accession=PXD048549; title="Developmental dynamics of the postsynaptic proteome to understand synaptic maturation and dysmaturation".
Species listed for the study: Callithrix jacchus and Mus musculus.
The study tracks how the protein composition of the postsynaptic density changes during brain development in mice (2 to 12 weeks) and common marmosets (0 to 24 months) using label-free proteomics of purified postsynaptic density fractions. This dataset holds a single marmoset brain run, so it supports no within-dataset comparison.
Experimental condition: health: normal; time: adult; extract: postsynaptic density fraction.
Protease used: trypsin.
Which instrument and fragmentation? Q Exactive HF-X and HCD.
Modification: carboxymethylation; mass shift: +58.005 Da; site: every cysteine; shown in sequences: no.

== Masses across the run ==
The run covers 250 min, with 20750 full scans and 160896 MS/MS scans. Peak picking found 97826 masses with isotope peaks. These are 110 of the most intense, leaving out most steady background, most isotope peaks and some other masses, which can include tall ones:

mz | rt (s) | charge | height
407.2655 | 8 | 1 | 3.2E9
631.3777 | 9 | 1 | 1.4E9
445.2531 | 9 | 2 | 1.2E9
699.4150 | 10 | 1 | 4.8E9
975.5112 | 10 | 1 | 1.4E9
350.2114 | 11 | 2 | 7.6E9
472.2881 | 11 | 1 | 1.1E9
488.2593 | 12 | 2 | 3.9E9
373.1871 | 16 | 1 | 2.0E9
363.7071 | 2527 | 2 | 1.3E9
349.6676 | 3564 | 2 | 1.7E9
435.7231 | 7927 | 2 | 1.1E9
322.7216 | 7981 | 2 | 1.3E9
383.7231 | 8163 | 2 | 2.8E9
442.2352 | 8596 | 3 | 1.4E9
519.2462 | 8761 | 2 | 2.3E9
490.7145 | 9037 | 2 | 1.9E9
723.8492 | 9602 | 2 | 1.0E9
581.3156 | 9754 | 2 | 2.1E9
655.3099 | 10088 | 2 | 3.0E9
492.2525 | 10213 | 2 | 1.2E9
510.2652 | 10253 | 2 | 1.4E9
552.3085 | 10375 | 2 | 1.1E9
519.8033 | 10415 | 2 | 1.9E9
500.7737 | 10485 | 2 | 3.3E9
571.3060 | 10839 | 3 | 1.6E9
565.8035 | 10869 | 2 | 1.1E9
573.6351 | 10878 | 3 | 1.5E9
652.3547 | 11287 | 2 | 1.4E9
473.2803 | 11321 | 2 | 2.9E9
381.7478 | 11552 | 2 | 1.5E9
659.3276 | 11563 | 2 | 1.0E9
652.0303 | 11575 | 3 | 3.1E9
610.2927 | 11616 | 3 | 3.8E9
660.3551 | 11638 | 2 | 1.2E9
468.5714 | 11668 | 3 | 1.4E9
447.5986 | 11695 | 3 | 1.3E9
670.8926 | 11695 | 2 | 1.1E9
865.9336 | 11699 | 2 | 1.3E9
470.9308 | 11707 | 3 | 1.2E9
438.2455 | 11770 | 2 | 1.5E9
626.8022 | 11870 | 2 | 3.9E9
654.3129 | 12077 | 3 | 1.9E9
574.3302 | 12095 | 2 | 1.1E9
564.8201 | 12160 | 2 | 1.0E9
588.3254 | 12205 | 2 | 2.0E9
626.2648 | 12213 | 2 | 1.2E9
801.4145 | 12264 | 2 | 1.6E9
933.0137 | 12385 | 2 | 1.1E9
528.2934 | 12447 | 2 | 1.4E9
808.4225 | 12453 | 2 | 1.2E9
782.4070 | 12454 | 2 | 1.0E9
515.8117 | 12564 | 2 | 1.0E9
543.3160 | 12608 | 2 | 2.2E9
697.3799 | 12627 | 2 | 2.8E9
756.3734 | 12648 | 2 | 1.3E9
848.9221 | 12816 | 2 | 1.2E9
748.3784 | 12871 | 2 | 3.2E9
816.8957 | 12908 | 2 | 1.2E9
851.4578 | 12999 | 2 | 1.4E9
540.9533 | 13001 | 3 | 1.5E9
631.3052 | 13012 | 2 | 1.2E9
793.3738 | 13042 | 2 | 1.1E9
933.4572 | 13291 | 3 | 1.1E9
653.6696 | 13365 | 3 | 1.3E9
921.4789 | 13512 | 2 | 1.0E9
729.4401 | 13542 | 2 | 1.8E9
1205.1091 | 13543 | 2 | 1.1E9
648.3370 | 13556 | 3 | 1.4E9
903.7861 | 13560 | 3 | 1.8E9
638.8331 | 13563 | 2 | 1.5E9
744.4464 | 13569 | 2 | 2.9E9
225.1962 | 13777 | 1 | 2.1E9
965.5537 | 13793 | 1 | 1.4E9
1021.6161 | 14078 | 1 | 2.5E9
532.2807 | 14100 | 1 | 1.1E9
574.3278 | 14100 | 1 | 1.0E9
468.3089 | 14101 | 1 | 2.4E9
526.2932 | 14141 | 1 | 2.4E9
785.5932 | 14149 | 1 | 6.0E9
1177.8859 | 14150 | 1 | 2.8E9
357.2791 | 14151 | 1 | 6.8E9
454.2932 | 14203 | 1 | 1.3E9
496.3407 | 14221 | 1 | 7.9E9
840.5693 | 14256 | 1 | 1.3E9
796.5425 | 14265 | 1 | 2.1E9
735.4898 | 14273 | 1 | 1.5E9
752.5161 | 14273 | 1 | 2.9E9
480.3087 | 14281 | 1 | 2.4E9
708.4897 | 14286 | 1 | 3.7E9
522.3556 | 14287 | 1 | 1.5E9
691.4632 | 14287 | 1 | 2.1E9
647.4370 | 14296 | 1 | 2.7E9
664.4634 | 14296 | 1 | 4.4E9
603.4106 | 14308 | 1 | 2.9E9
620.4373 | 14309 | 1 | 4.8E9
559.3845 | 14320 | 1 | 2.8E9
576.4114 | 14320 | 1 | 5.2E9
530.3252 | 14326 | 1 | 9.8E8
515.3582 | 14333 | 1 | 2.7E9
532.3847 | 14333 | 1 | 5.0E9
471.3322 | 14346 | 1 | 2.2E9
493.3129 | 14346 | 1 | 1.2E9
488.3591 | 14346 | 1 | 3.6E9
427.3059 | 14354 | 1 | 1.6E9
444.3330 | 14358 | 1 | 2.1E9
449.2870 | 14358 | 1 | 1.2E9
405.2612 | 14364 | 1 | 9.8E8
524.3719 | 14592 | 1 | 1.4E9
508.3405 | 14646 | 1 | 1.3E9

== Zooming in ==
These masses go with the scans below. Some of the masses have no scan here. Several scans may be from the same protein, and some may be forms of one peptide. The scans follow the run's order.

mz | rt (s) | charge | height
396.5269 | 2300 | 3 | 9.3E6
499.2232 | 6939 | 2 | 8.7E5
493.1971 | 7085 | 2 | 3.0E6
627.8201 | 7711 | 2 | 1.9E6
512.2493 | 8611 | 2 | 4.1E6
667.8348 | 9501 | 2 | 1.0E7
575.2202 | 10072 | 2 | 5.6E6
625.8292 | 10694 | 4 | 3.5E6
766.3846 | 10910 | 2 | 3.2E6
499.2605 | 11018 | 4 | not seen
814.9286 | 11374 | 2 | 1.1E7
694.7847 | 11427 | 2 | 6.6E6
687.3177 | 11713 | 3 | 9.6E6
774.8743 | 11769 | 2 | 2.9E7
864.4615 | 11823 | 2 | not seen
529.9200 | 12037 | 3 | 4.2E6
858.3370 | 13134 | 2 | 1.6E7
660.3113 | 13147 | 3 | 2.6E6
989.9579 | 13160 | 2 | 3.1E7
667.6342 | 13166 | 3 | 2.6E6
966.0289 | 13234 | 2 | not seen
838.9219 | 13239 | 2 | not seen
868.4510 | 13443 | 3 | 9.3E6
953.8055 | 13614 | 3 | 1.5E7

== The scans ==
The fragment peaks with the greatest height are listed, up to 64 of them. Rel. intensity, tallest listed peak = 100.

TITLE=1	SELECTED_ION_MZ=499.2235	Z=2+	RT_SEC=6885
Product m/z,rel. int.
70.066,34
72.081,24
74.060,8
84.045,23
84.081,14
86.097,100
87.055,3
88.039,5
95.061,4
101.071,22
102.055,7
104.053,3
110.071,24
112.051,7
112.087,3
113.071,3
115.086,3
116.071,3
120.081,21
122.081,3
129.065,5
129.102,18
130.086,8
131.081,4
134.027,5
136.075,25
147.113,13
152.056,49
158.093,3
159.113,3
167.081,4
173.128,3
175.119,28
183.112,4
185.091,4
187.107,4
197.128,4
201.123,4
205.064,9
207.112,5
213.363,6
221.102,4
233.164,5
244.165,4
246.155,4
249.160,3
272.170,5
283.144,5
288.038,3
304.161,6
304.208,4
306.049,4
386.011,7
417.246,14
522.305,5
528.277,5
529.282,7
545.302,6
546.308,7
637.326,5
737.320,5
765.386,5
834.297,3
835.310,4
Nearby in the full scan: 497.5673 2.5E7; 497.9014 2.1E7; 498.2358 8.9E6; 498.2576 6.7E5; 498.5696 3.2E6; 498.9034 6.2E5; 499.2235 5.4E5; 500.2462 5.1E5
Best hit: CAQDYLAR
ID confidence: secure, 99%
Matched peaks: 86.097 imm. L/I | 175.119 y1 | 136.075 imm. Y | 84.045 imm. Q-NH3 | 101.071 imm. Q | 205.064 a2 | 134.027 a1 | 88.039 imm. D | 637.326 y5 | 522.305 y4 | 765.386 y6 | 246.155 y2 | 158.093 y1-NH3 | 112.087 imm. R-NH3

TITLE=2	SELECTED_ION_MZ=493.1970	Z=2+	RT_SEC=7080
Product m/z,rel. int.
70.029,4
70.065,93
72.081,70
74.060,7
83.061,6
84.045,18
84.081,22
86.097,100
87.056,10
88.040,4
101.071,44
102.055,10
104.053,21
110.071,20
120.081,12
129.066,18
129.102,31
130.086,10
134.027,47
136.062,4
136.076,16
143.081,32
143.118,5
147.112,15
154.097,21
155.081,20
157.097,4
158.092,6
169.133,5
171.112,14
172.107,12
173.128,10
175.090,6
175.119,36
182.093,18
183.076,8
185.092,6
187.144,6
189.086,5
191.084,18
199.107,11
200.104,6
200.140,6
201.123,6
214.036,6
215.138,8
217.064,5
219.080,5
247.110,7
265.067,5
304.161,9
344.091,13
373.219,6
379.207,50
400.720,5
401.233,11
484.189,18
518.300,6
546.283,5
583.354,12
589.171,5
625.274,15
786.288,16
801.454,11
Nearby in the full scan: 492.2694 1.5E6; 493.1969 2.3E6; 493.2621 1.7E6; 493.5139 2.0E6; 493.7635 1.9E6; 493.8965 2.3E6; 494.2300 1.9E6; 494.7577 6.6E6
Best hit: QACMDGFR
ID confidence: probable, 95%
Matched peaks: 379.207 y3 | 101.071 a1 | 175.119 y1 | 104.053 imm. M | 84.045 imm. Q-NH3 | 182.093 b2-H2O | 484.189 precursor-H2O^2+ | 786.288 y6 | 625.274 y5 | 344.091 b3-NH3 | 120.081 imm. F | 172.107 a2 | 183.076 b2-NH3 | 158.092 y1-NH3 | 200.104 b2 | 589.171 b5-H2O | 88.040 imm. D

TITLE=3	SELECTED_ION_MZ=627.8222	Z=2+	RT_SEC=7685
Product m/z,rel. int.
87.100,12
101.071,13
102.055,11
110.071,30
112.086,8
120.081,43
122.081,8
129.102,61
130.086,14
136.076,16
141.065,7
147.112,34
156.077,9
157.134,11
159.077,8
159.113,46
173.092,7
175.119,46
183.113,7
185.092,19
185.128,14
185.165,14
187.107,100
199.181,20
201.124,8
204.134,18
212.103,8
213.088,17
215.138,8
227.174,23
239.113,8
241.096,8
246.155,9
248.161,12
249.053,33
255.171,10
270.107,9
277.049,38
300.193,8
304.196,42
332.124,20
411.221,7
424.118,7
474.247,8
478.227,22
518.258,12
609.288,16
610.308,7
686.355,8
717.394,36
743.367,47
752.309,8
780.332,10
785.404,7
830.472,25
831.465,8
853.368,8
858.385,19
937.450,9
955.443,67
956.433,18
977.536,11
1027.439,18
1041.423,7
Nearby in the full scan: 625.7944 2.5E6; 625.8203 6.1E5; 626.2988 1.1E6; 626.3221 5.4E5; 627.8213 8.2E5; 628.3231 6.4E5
Best hit: SVIPDGPAAQDGK
ID confidence: secure, 99%
Matched peaks: 187.107 b2 | 955.443 y10 | 129.102 y1-H2O | 743.367 y8 | 159.113 a2 | 147.112 y1 | 478.227 y10^2+ | 858.385 y9 | 204.134 y2 | 130.086 y1-NH3 | 101.071 imm. Q | 518.258 y5 | 937.450 y10-H2O | 270.107 int PDG | 300.193 b3 | 686.355 y7

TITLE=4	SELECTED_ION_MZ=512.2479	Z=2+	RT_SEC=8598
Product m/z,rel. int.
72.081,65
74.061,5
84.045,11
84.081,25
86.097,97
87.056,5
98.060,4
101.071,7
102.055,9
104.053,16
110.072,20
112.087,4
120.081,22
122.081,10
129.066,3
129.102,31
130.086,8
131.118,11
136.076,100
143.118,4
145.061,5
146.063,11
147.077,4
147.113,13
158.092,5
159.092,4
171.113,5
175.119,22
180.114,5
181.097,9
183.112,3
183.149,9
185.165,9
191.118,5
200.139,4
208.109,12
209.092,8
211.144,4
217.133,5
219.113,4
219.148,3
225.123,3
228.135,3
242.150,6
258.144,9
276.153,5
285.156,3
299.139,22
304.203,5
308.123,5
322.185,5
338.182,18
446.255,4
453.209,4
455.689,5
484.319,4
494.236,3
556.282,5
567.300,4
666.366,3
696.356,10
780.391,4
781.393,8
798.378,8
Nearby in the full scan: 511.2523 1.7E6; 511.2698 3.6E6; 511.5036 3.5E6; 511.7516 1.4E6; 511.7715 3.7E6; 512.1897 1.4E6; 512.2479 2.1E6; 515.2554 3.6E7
Best hit: QPPFTDYR
ID confidence: secure, 98%
Matched peaks: 136.076 imm. Y | 175.119 y1 | 120.081 imm. F | 338.182 y2 | 208.109 b2-H2O | 84.045 imm. Q-NH3 | 209.092 b2-NH3 | 798.378 y6 | 101.071 a1 | 74.061 imm. T | 158.092 y1-NH3 | 453.209 y3 | 112.087 imm. R-NH3

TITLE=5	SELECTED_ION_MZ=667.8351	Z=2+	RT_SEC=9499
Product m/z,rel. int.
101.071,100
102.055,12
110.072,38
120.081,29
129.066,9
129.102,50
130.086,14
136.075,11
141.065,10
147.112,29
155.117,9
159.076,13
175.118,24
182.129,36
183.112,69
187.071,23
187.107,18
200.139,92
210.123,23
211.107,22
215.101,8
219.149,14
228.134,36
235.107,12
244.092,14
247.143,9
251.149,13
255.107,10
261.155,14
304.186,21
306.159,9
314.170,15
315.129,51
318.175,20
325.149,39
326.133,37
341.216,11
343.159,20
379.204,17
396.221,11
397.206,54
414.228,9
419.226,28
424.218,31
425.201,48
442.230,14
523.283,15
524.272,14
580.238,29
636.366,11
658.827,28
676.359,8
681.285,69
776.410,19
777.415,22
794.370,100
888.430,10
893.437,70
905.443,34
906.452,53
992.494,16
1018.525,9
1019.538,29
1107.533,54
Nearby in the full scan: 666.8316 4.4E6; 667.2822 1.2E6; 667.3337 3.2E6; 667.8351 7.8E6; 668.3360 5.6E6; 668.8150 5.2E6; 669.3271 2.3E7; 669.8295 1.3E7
Best hit: QVDVVITCTGNK
ID confidence: secure, 99%
Matched peaks: 101.071 a1 | 794.370 y7 | 200.139 a2 | 893.437 y8 | 681.285 y6 | 1107.533 y10 | 129.102 y1-H2O | 425.201 b4-NH3 | 325.149 b3-H2O | 326.133 b3-NH3 | 228.134 b2 | 424.218 b4-H2O | 580.238 y5 | 147.112 y1 | 419.226 y4 | 658.827 precursor-H2O^2+ | 210.123 b2-H2O | 211.107 b2-NH3 | 343.159 b3 | 318.175 y3 | 187.107 int VD-CO | 523.283 b5-H2O | 314.170 int VDV | 524.272 b5-NH3 | 130.086 y1-NH3 | 261.155 y2 | 442.230 b4 | 159.076 int TG | 636.366 b6-H2O | 141.065 int TG-H2O | 215.101 int VD
Apparently also in the isolation window: ADQIETQQLMR, charge 2, m/z 666.83; its peaks: 175.118 y1 | 187.071 b2 | 306.159 y2 | 315.129 b3 | 776.410 y6 | 905.443 y7 | 1018.525 y8

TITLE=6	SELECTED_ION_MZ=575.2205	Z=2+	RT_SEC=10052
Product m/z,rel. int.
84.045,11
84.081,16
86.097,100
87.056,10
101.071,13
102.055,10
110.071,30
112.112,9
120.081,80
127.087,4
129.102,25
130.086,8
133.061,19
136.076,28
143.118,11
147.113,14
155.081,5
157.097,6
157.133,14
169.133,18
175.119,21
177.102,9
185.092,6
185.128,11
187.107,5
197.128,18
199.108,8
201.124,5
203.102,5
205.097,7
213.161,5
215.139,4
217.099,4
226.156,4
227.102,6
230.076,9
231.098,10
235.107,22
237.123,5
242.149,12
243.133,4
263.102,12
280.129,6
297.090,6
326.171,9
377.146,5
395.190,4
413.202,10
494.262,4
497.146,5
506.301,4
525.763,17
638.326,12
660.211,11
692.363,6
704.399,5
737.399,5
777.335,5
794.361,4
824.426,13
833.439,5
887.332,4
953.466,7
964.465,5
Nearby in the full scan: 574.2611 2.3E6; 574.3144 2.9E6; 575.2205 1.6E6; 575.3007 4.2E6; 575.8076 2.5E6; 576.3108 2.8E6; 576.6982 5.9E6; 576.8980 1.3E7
Best hit: FDNLYCCR
ID confidence: secure, 99%
Matched peaks: 86.097 imm. L/I | 120.081 imm. F | 136.076 imm. Y | 235.107 a2 | 175.119 y1 | 263.102 b2 | 660.211 y4 | 87.056 imm. N | 497.146 y3 | 377.146 b3 | 887.332 y6

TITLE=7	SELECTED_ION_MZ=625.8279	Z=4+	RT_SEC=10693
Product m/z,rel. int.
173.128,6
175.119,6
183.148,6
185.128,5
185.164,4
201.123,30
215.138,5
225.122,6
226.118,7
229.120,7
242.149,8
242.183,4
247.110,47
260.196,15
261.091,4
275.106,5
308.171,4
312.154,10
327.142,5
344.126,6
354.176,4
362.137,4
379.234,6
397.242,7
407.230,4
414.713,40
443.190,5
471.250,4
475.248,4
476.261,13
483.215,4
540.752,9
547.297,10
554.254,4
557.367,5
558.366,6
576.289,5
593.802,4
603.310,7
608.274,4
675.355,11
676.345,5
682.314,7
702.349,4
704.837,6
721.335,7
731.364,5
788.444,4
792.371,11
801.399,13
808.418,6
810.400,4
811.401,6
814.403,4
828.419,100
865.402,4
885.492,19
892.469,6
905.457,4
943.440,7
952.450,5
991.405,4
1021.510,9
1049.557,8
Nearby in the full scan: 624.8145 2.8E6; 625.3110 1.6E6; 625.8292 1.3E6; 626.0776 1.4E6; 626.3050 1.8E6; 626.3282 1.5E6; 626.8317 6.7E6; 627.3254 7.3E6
Best hit: LQQHNMPHTELGTKPLQAPGFR
ID confidence: probable, 90%
Matched peaks: 885.492 y8 | 476.261 y4 | 675.355 y6 | 547.297 y5 | 242.149 b2 | 175.119 y1 | 225.122 b2-NH3 | 788.444 y7

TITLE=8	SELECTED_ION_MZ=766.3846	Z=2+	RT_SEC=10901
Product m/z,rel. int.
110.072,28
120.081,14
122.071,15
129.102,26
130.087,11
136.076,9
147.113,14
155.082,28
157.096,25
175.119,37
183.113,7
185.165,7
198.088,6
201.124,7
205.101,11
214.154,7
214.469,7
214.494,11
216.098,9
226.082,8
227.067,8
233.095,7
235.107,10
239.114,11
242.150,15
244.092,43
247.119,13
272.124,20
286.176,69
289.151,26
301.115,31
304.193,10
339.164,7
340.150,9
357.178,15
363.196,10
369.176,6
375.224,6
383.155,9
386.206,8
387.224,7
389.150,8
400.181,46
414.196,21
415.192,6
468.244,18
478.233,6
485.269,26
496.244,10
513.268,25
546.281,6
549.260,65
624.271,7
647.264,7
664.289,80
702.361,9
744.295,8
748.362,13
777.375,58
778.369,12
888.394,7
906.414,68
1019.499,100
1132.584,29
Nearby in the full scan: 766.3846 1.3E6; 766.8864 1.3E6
Best hit: VGDQIIEIN[Deamidated]GESTR
ID confidence: secure, 99%
Matched peaks: 1019.499 y9 | 664.289 y6 | 906.414 y8 | 549.260 y5 | 777.375 y7 | 400.181 b4 | 244.092 int DQ | 175.119 y1 | 301.115 int GDQ | 1132.584 y10 | 485.269 a5 | 129.102 a2 | 513.268 b5 | 157.096 b2 | 414.196 int GDQI | 272.124 b3 | 357.178 int DQI | 242.150 int QI | 363.196 y3 | 496.244 b5-NH3 | 383.155 b4-NH3 | 216.098 int DQ-CO | 647.264 y6-NH3 | 888.394 y8-H2O | 214.154 int QI-CO

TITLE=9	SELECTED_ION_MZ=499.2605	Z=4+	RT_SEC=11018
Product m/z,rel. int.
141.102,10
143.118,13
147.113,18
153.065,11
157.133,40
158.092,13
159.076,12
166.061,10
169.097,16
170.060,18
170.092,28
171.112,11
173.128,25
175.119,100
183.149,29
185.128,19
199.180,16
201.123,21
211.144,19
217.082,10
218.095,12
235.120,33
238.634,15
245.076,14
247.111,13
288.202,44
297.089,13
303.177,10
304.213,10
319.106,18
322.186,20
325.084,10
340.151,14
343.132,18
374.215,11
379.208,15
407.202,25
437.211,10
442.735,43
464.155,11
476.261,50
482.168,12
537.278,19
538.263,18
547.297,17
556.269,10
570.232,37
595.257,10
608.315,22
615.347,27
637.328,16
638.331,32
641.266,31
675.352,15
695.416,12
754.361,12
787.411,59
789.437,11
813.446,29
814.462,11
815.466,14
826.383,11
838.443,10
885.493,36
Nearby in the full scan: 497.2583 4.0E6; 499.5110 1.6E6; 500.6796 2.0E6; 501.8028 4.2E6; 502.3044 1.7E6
Compared with scan 7, the neutral mass is about 506.27 Da lighter. Recurring here: that scan's y1, y4, y5, y6 and y8.
Best hit: NMPHTELGTKPLQAPGFR
ID confidence: probable, 90%
Matched peaks: 175.119 y1 | 476.261 y4 | 885.493 y8 | 322.186 y2 | 547.297 y5 | 238.634 y4^2+ | 675.352 y6 | 379.208 y3 | 158.092 y1-NH3 | 218.095 a2

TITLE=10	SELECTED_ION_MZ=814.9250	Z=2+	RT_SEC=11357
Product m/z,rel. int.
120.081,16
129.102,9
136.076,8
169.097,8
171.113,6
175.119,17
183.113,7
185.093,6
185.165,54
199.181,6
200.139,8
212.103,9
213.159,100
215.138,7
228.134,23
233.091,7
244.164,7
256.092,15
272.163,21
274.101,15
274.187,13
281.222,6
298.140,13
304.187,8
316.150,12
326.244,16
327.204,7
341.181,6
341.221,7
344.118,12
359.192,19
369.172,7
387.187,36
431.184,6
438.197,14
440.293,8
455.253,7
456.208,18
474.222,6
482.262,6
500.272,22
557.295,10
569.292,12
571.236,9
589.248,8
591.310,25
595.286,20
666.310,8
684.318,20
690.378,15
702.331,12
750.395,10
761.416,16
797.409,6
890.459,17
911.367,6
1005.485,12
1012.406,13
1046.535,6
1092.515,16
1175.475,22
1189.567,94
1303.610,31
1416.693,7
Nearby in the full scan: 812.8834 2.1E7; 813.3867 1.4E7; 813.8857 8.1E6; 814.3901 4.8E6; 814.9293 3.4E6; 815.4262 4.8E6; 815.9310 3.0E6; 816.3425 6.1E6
Best hit: VLINPSDEAVSTEVR
ID confidence: secure, 99%
Matched peaks: 213.159 b2 | 1189.567 y11 | 185.165 a2 | 387.187 int EAVS | 1303.610 y12 | 591.310 y5 | 228.134 int IN | 595.286 y11^2+ | 359.192 int AVST | 175.119 y1 | 890.459 y8 | 1092.515 y10 | 326.244 b3 | 761.416 y7 | 690.378 y6 | 274.187 y2 | 1005.485 y9 | 212.103 int NP | 200.139 int IN-CO | 1416.693 y13 | 341.221 int LIN | 185.093 int PS | 171.113 int AV

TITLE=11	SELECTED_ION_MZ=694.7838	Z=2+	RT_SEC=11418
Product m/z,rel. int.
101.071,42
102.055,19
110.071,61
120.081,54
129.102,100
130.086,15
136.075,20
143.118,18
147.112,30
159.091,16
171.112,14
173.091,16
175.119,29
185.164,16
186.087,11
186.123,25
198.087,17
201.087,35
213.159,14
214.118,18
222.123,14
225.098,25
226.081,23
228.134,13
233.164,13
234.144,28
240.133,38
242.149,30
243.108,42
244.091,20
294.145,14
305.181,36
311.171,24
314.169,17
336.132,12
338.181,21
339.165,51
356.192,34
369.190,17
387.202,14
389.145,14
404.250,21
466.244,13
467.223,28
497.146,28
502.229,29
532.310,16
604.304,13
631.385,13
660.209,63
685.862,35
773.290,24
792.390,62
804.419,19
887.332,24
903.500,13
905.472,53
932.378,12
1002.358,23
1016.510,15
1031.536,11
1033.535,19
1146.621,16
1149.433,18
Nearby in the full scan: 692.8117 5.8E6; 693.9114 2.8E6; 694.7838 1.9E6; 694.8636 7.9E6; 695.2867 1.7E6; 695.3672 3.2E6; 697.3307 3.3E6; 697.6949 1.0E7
Against scan 6, this peptide measures about 239.13 Da heavier. Recurring here: that scan's y1, y3, y4 and y6. Moved by the same mass: that scan's b2 to 502.229 (b4 here).
Best hit: [Gln->pyro-Glu]-QKFDNLYCCR
ID confidence: secure, 99%
Matched peaks: 660.209 y4 | 120.081 imm. F | 101.071 imm. Q | 240.133 b2 | 502.229 b4 | 175.119 y1 | 497.146 y3 | 773.290 y5 | 887.332 y6 | 1002.358 y7 | 136.075 imm. Y | 1149.433 y8 | 369.190 b3-H2O | 222.123 b2-H2O | 387.202 b3 | 336.132 y2
Apparently also in the isolation window: QNLQICVQVASK, charge 2, m/z 694.86; its peaks: 147.112 y1 | 234.144 y2 | 243.108 b2 | 305.181 y3 | 356.192 b3 | 404.250 y4 | 532.310 y5 | 792.390 y7 | 905.472 y8 | 1033.535 y9 | 1146.621 y10

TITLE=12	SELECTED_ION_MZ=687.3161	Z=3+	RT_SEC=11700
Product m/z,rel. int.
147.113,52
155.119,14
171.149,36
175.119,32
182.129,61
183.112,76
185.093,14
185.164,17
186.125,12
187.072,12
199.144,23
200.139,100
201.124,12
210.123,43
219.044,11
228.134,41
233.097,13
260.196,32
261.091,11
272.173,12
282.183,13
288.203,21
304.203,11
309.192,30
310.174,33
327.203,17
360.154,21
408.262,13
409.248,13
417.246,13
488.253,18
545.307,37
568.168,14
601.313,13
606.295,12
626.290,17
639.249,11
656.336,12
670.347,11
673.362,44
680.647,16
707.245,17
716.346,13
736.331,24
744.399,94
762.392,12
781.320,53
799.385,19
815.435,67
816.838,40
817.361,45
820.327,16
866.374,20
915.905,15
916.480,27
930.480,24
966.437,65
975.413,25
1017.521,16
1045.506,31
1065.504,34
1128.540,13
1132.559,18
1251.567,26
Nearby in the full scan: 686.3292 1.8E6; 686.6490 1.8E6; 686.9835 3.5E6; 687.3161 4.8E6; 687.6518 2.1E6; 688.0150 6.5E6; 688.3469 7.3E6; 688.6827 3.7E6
Best hit: QVVVCGYGEVGKGCCAALK via the M+2 peak
ID confidence: secure, 99%
Matched peaks: 200.139 a2 | 966.437 y9 | 781.320 y7 | 147.113 y1 | 210.123 b2-H2O | 228.134 b2 | 816.838 y15^2+ | 171.149 int VV-CO | 1065.504 y10 | 310.174 b3-NH3 | 260.196 y2 | 309.192 b3-H2O | 1251.567 y12 | 975.413 b9-H2O | 736.331 y14^2+ | 199.144 int VV | 866.374 y16^2+ | 327.203 b3 | 626.290 y12^2+ | 820.327 b15-NH3^2+ | 680.647 precursor-H2O^3+ | 915.905 y17^2+ | 408.262 b4-H2O | 409.248 b4-NH3 | 233.097 int VC-CO | 186.125 int GK | 187.072 int GE | 261.091 int VC | 219.044 int CG

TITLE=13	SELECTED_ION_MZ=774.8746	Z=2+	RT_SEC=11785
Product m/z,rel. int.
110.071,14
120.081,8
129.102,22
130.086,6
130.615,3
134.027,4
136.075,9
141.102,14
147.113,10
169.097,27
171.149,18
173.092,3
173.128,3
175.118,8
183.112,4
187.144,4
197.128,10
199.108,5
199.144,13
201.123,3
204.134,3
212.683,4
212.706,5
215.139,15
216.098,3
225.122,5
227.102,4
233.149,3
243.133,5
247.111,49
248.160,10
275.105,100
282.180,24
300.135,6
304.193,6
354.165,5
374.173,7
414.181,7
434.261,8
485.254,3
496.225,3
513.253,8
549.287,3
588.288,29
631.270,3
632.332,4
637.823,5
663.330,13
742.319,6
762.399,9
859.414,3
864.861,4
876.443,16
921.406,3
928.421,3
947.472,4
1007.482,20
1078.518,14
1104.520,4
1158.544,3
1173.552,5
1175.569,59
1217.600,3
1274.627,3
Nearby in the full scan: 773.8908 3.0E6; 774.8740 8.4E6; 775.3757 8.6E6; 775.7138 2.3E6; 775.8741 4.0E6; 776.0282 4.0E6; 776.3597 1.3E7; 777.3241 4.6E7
Best hit: LCVPAMNVNDSVTK
ID confidence: secure, 99%
Matched peaks: 275.105 b2 | 1175.569 y11 | 247.111 a2 | 588.288 y11^2+ | 169.097 int PA | 129.102 y1-H2O | 1007.482 y9 | 876.443 y8 | 141.102 int PA-CO | 1078.518 y10 | 663.330 y6 | 147.113 y1 | 197.128 int VP | 248.160 y2 | 762.399 y7 | 434.261 y4 | 414.181 int PAMN | 374.173 b3 | 130.086 y1-NH3 | 300.135 int PAM | 637.823 y12^2+ | 183.112 int VT-H2O | 201.123 int VT | 859.414 y8-NH3 | 1274.627 y12 | 173.128 int VT-CO | 549.287 y5 | 1158.544 y11-NH3

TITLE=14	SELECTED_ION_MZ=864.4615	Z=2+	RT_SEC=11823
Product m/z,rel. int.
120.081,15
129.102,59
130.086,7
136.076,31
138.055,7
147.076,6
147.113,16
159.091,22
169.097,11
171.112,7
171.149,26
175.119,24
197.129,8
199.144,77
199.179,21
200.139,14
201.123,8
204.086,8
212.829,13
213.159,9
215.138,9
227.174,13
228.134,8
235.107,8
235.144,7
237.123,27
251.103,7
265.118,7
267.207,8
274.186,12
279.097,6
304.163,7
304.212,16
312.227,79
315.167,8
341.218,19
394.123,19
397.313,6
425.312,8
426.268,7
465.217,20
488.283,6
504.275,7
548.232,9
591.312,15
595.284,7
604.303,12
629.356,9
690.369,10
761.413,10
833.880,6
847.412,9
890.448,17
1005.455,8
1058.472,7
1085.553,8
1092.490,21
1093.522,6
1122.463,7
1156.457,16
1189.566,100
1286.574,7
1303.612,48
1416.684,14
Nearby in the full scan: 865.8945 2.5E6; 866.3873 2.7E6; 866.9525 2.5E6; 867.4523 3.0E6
Relative to scan 10, the neutral mass is about 99.07 Da heavier. Shared peaks include scan 10's y5, y6, y7, y8, y11, y11^2+, y12 and y13. Shifted by that mass: that scan's b2 to 312.227 (b3 here), b3 to 425.312 (b4 here).
Best hit: VVLINPSDEAVSTEVR
ID confidence: secure, 99%
Matched peaks: 1189.566 y11 | 312.227 b3 | 199.144 b2 | 1303.612 y12 | 171.149 a2 | 175.119 y1 | 199.179 int LI-CO | 341.218 int LIN | 890.448 y8 | 591.312 y5 | 1416.684 y13 | 200.139 int IN-CO | 227.174 int LI | 274.186 y2 | 761.413 y7 | 690.369 y6 | 213.159 int VL | 228.134 int IN | 425.312 b4 | 504.275 y4 | 1286.574 y12-NH3 | 171.112 int AV | 595.284 y11^2+ | 397.313 a4

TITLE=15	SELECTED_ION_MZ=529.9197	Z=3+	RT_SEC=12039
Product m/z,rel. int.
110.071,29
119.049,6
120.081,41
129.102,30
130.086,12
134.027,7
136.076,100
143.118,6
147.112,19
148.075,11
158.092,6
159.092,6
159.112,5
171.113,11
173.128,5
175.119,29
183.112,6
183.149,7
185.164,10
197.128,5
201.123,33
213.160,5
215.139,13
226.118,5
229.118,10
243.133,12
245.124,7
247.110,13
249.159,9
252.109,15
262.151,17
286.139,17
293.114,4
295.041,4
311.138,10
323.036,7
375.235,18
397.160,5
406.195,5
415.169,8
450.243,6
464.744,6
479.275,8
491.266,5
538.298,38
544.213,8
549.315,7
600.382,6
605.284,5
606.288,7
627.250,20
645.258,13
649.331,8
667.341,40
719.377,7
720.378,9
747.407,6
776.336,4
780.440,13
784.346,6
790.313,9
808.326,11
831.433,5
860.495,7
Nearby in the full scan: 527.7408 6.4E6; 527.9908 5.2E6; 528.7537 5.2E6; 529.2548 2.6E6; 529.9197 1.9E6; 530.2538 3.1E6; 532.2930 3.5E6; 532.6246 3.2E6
Best hit: HNYETYLEYISR
ID confidence: secure, 99%
Matched peaks: 136.076 imm. Y | 667.341 y5 | 538.298 y4 | 201.123 int IS | 175.119 y1 | 110.071 imm. H | 627.250 b5-H2O | 375.235 y3 | 262.151 y2 | 252.109 b2 | 645.258 b5 | 215.139 int LE-CO | 243.133 int LE | 808.326 b6 | 790.313 b6-H2O | 544.213 b4 | 649.331 y5-H2O | 415.169 b3 | 245.124 y2-NH3 | 183.112 int IS-H2O | 158.092 y1-NH3 | 173.128 int IS-CO | 397.160 b3-H2O | 406.195 int YLE | 293.114 int YE

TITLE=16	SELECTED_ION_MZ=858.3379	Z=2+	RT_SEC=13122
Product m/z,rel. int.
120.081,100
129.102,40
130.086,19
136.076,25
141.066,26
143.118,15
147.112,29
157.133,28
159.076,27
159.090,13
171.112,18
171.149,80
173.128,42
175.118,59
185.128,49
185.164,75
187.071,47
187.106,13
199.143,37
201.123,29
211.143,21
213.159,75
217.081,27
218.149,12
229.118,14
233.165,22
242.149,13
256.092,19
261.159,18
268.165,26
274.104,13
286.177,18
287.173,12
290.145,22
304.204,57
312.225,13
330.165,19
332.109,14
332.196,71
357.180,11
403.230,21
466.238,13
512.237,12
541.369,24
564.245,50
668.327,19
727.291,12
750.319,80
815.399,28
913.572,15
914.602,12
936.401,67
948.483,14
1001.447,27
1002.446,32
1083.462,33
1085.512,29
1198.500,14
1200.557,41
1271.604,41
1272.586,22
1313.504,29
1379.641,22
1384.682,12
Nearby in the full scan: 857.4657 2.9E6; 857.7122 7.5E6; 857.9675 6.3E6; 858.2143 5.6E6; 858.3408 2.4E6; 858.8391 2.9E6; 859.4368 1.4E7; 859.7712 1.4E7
Best hit: GESEDDFWWCIDR
ID confidence: secure, 99%
Matched peaks: 120.081 imm. F | 750.319 y5 | 936.401 y6 | 175.118 y1 | 564.245 y4 | 187.071 b2 | 1083.462 y7 | 1313.504 y9 | 159.076 a2 | 290.145 y2 | 403.230 y3 | 256.092 b3-H2O | 332.109 int SED | 1198.500 y8 | 159.090 imm. W | 274.104 b3

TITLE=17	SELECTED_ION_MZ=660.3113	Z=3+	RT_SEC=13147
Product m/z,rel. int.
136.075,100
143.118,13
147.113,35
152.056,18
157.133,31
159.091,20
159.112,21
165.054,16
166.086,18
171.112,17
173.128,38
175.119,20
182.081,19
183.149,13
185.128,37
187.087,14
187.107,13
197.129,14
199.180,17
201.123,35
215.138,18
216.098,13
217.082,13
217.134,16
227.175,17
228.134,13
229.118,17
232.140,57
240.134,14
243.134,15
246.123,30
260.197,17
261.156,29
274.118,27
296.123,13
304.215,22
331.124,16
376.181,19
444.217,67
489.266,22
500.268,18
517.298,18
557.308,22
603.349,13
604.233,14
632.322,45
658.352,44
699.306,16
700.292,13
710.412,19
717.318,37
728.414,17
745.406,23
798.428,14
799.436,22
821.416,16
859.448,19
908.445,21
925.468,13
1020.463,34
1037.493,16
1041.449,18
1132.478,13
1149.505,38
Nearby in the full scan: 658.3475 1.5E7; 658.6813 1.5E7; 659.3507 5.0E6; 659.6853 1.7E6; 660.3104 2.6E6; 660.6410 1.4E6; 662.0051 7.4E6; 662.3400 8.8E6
Best hit: SWDTNLIECNLDQELK
ID confidence: probable, 90%
Matched peaks: 632.322 y5 | 1149.505 y9 | 717.318 b6 | 147.113 y1 | 1020.463 y8 | 246.123 a2 | 274.118 b2 | 745.406 y6 | 159.091 imm. W | 859.448 y7 | 517.298 y4 | 500.268 y4-NH3 | 260.197 y2 | 699.306 b6-H2O | 331.124 int DTN | 604.233 b5 | 1132.478 y9-NH3 | 700.292 b6-NH3

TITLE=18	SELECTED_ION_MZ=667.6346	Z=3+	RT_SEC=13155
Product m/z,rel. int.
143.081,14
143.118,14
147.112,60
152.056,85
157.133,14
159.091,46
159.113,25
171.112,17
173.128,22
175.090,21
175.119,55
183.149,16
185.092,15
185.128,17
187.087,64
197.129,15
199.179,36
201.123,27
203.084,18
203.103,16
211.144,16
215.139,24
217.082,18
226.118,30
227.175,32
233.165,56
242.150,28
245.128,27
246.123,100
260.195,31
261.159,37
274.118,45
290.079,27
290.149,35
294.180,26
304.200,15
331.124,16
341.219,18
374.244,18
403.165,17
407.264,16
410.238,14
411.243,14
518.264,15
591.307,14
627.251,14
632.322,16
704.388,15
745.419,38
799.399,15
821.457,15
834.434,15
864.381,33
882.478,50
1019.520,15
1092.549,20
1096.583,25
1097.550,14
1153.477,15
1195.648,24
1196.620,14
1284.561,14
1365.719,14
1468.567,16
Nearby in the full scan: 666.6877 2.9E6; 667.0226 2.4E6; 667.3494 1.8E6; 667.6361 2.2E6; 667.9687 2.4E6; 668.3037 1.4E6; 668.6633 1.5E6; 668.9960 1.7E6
Best hit: SWDTNLIECNLDQELK plus a sodium ion in place of a proton (+21.982 Da), site not determined
ID confidence: uncertain, 40%
Next best: anything else - uncertain, 60%
Matched peaks: 246.123 a2 | 147.112 y1 | 159.091 imm. W | 274.118 b2 | 864.381 y14^2+ | 260.195 y2 | 341.219 int NLI | 331.124 int DTN | 632.322 y5 | 1153.477 y9-H2O | 1284.561 y10

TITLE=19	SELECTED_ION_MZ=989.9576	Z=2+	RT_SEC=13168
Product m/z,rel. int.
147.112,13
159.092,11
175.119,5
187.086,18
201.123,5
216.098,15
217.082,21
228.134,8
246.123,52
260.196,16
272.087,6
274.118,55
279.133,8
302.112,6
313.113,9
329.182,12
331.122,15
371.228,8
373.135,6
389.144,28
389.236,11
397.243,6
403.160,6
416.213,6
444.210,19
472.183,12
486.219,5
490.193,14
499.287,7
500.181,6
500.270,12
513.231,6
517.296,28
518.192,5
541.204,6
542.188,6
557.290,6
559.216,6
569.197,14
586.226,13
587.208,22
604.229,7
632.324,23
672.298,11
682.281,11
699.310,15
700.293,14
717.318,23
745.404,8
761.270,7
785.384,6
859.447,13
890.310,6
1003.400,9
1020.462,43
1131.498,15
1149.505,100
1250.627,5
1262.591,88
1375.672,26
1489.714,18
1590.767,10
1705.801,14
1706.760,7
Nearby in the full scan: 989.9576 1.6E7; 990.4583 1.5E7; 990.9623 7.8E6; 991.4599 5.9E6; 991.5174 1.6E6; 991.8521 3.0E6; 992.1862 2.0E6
Same neutral mass as scan 17, in a different charge state and at about the same time. Shared peaks include scan 17's y1, y2, y4, y5, y6, y7, y8 and y9.
Best hit: SWDTNLIECNLDQELK
ID confidence: secure, 99%
Matched peaks: 1149.505 y9 | 1262.591 y10 | 274.118 b2 | 246.123 a2 | 1020.462 y8 | 517.296 y4 | 389.144 b3 | 1375.672 y11 | 717.318 b6 | 632.324 y5 | 587.208 b5-NH3 | 217.082 int DT | 444.210 int DTNL | 1489.714 y12 | 260.196 y2 | 699.310 b6-H2O | 1131.498 y9-H2O | 216.098 int TN | 331.122 int DTN | 1705.801 y14 | 490.193 b4 | 700.293 b6-NH3 | 147.112 y1 | 859.447 y7 | 586.226 b5-H2O | 329.182 int TNL | 472.183 b4-H2O | 500.270 y4-NH3 | 159.092 imm. W | 389.236 y3 | 1590.767 y13 | 313.113 int DTN-H2O | 228.134 int NL | 371.228 y3-H2O | 745.404 y6 | 604.229 b5 | 499.287 y4-H2O | 373.135 int DQE | 403.160 int WDT | 302.112 int WD | 518.192 int IECN | 486.219 int LDQE

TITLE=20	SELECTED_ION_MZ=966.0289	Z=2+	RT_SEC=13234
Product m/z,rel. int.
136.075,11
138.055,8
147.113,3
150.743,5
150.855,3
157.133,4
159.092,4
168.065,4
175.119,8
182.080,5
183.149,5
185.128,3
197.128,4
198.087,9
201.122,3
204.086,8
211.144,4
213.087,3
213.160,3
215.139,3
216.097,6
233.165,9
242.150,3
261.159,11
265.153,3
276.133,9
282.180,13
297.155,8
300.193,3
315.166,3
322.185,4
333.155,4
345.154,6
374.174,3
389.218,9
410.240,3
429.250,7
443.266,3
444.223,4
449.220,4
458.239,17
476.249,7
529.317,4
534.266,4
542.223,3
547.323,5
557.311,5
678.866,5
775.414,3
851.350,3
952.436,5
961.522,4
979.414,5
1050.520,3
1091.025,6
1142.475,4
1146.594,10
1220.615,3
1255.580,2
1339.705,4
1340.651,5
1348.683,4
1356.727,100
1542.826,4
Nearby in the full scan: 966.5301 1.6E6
Best hit: LFQSVPIGQSVNLVLCR
ID confidence: secure, 99%
Matched peaks: 1356.727 y12 | 458.239 b4-H2O | 261.159 b2 | 1146.594 y10 | 198.087 int QS-H2O | 276.133 int FQ | 389.218 b3 | 233.165 a2 | 175.119 y1 | 297.155 int QSV-H2O | 476.249 b4 | 216.097 int QS | 557.311 b5-H2O | 183.149 int PI-CO | 678.866 y12^2+ | 449.220 y3 | 961.522 y8 | 1542.826 y14 | 197.128 int VP | 1339.705 y12-NH3 | 211.144 int PI | 775.414 y6 | 374.174 int VLC | 213.160 int LV | 315.166 int QSV

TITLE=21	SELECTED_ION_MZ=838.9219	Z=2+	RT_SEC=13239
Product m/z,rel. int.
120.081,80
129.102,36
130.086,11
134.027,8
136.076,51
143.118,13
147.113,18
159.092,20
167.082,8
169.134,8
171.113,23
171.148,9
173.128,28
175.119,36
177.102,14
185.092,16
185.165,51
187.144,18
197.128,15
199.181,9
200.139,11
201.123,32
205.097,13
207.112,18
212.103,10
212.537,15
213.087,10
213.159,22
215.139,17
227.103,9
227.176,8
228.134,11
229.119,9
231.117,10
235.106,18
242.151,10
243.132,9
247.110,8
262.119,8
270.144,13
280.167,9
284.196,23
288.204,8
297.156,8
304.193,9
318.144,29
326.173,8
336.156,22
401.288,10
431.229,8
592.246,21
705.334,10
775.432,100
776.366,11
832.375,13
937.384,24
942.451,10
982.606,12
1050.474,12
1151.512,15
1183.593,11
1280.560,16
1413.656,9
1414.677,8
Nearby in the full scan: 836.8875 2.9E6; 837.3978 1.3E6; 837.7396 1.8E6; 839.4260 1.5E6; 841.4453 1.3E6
Best hit: AVLIETLCALGAQCR
ID confidence: secure, 99%
Matched peaks: 175.119 y1 | 937.384 y8 | 171.113 b2 | 284.196 b3 | 592.246 y5 | 1280.560 y11 | 1151.512 y10 | 143.118 a2 | 1050.474 y9 | 776.366 y7 | 705.334 y6

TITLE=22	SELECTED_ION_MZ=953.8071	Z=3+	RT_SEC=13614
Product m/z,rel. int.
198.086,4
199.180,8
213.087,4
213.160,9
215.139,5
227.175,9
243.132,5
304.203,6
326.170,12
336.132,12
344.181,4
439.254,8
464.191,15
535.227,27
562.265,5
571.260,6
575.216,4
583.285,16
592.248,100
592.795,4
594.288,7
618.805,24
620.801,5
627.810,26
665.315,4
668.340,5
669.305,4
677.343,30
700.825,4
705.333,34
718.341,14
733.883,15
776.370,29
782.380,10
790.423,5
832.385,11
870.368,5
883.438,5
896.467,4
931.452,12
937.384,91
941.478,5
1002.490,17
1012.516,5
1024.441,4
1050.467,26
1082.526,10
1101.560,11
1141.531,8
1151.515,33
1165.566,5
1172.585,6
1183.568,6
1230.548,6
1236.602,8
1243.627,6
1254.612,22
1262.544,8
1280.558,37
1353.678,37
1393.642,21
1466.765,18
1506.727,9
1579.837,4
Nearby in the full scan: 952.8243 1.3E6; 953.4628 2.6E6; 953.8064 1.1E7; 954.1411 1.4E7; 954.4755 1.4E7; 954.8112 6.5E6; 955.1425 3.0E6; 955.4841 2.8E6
Relative to scan 21, this peptide measures about 1182.57 Da heavier. Recurring here: that scan's y5, y6, y7, y8, y9, y10 and y11. Shifted by that mass: that scan's b2 to 1353.678 (b13 here), b3 to 1466.765 (b14 here).
Best hit: IVGCTHITAQTAVLIETLCALGAQCR
ID confidence: secure, 99%
Matched peaks: 592.248 y5 | 937.384 y8 | 1353.678 b13 | 1280.558 y11 | 705.333 y6 | 1151.515 y10 | 677.343 b13^2+ | 776.370 y7 | 535.227 y4 | 1050.467 y9 | 627.810 b12^2+ | 618.805 b12-H2O^2+ | 1254.612 b12 | 1393.642 y12 | 1466.765 b14 | 583.285 b11-H2O^2+ | 733.883 b14^2+ | 464.191 y3 | 336.132 y2 | 326.170 int IET-H2O | 1082.526 b10 | 782.380 b7 | 213.160 b2 | 227.175 int LI | 1506.727 y13 | 1262.544 y11-H2O | 199.180 int LI-CO | 1236.602 b12-H2O | 1183.568 b11 | 668.340 b13-H2O^2+ | 883.438 b8 | 243.132 int IE | 790.423 b15^2+ | 215.139 int IT | 1165.566 b11-H2O | 1579.837 b15 | 669.305 b6 | 896.467 b17-H2O^2+ | 344.181 int IET

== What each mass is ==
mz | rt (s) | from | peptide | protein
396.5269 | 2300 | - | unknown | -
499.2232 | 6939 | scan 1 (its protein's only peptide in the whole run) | CAQDYLAR | Tacc1 (rests on one peptide)
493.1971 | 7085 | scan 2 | QACMDGFR | Ahcyl1 (or a close relative)
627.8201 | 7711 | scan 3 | SVIPDGPAAQDGK | MAGI2
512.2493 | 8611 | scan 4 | QPPFTDYR | MAGI2
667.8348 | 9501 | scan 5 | QVDVVITCTGNK | Ahcyl1
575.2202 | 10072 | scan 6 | FDNLYCCR | Ahcyl1 (or a close relative)
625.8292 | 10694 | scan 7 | LQQHNMPHTELGTKPLQAPGFR | MAGI2
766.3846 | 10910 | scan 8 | VGDQIIEIN[Deamidated]GESTR | MAGI2
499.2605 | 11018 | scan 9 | NMPHTELGTKPLQAPGFR | MAGI2
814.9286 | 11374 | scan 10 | VLINPSDEAVSTEVR | Map1b
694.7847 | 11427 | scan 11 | [Gln->pyro-Glu]-QKFDNLYCCR | Ahcyl1 (or a close relative)
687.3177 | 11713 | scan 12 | QVVVCGYGEVGKGCCAALK via the M+2 peak | Ahcyl1 (or a close relative)
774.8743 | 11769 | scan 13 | LCVPAMNVNDSVTK | Ahcyl1 (or a close relative)
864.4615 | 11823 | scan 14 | VVLINPSDEAVSTEVR | Map1b
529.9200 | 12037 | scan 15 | HNYETYLEYISR | MAGI2
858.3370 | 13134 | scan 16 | GESEDDFWWCIDR | Ahcyl1 (or a close relative)
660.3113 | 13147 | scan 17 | SWDTNLIECNLDQELK | Map1b
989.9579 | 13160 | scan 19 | SWDTNLIECNLDQELK | Map1b
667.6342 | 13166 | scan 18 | SWDTNLIECNLDQELK, carrying a sodium ion in place of a proton (+21.982 Da) at an undetermined site (only a guess) | Map1b, if the peptide is right
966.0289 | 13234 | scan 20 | LFQSVPIGQSVNLVLCR | MAGI2
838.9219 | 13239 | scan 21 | AVLIETLCALGAQCR | Ahcyl1
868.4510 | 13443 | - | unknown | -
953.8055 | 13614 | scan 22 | IVGCTHITAQTAVLIETLCALGAQCR | Ahcyl1

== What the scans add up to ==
- Scans 2, 5, 6, 11, 12, 13, 16, 21 and 22: 9 peptides of S-adenosylhomocysteine hydrolase-like protein 1 (Ahcyl1, Q80SW1, Mus musculus). These scans cover residues 148-173, 202-214, 271-294, 313-331, 349-356 and 366-377 of its 530 residues. 6 of the peptides could also come from a close relative.
- Scans 3, 4, 7, 8, 9, 15 and 20: 7 peptides of Membrane-associated guanylate kinase, WW and PDZ domain-containing protein 2 (MAGI2, A0A2R8MG47). These scans cover residues 387-408, 454-466, 492-508, 542-553, 1085-1092 and 1190-1203 of its 1453 residues.
- Scans 10, 14, 17 and 19: 3 peptides of Microtubule-associated protein 1B (Map1b, P14873, Mus musculus). These scans cover residues 65-80 and 110-125 of its 2464 residues. Scan 18 may belong here too.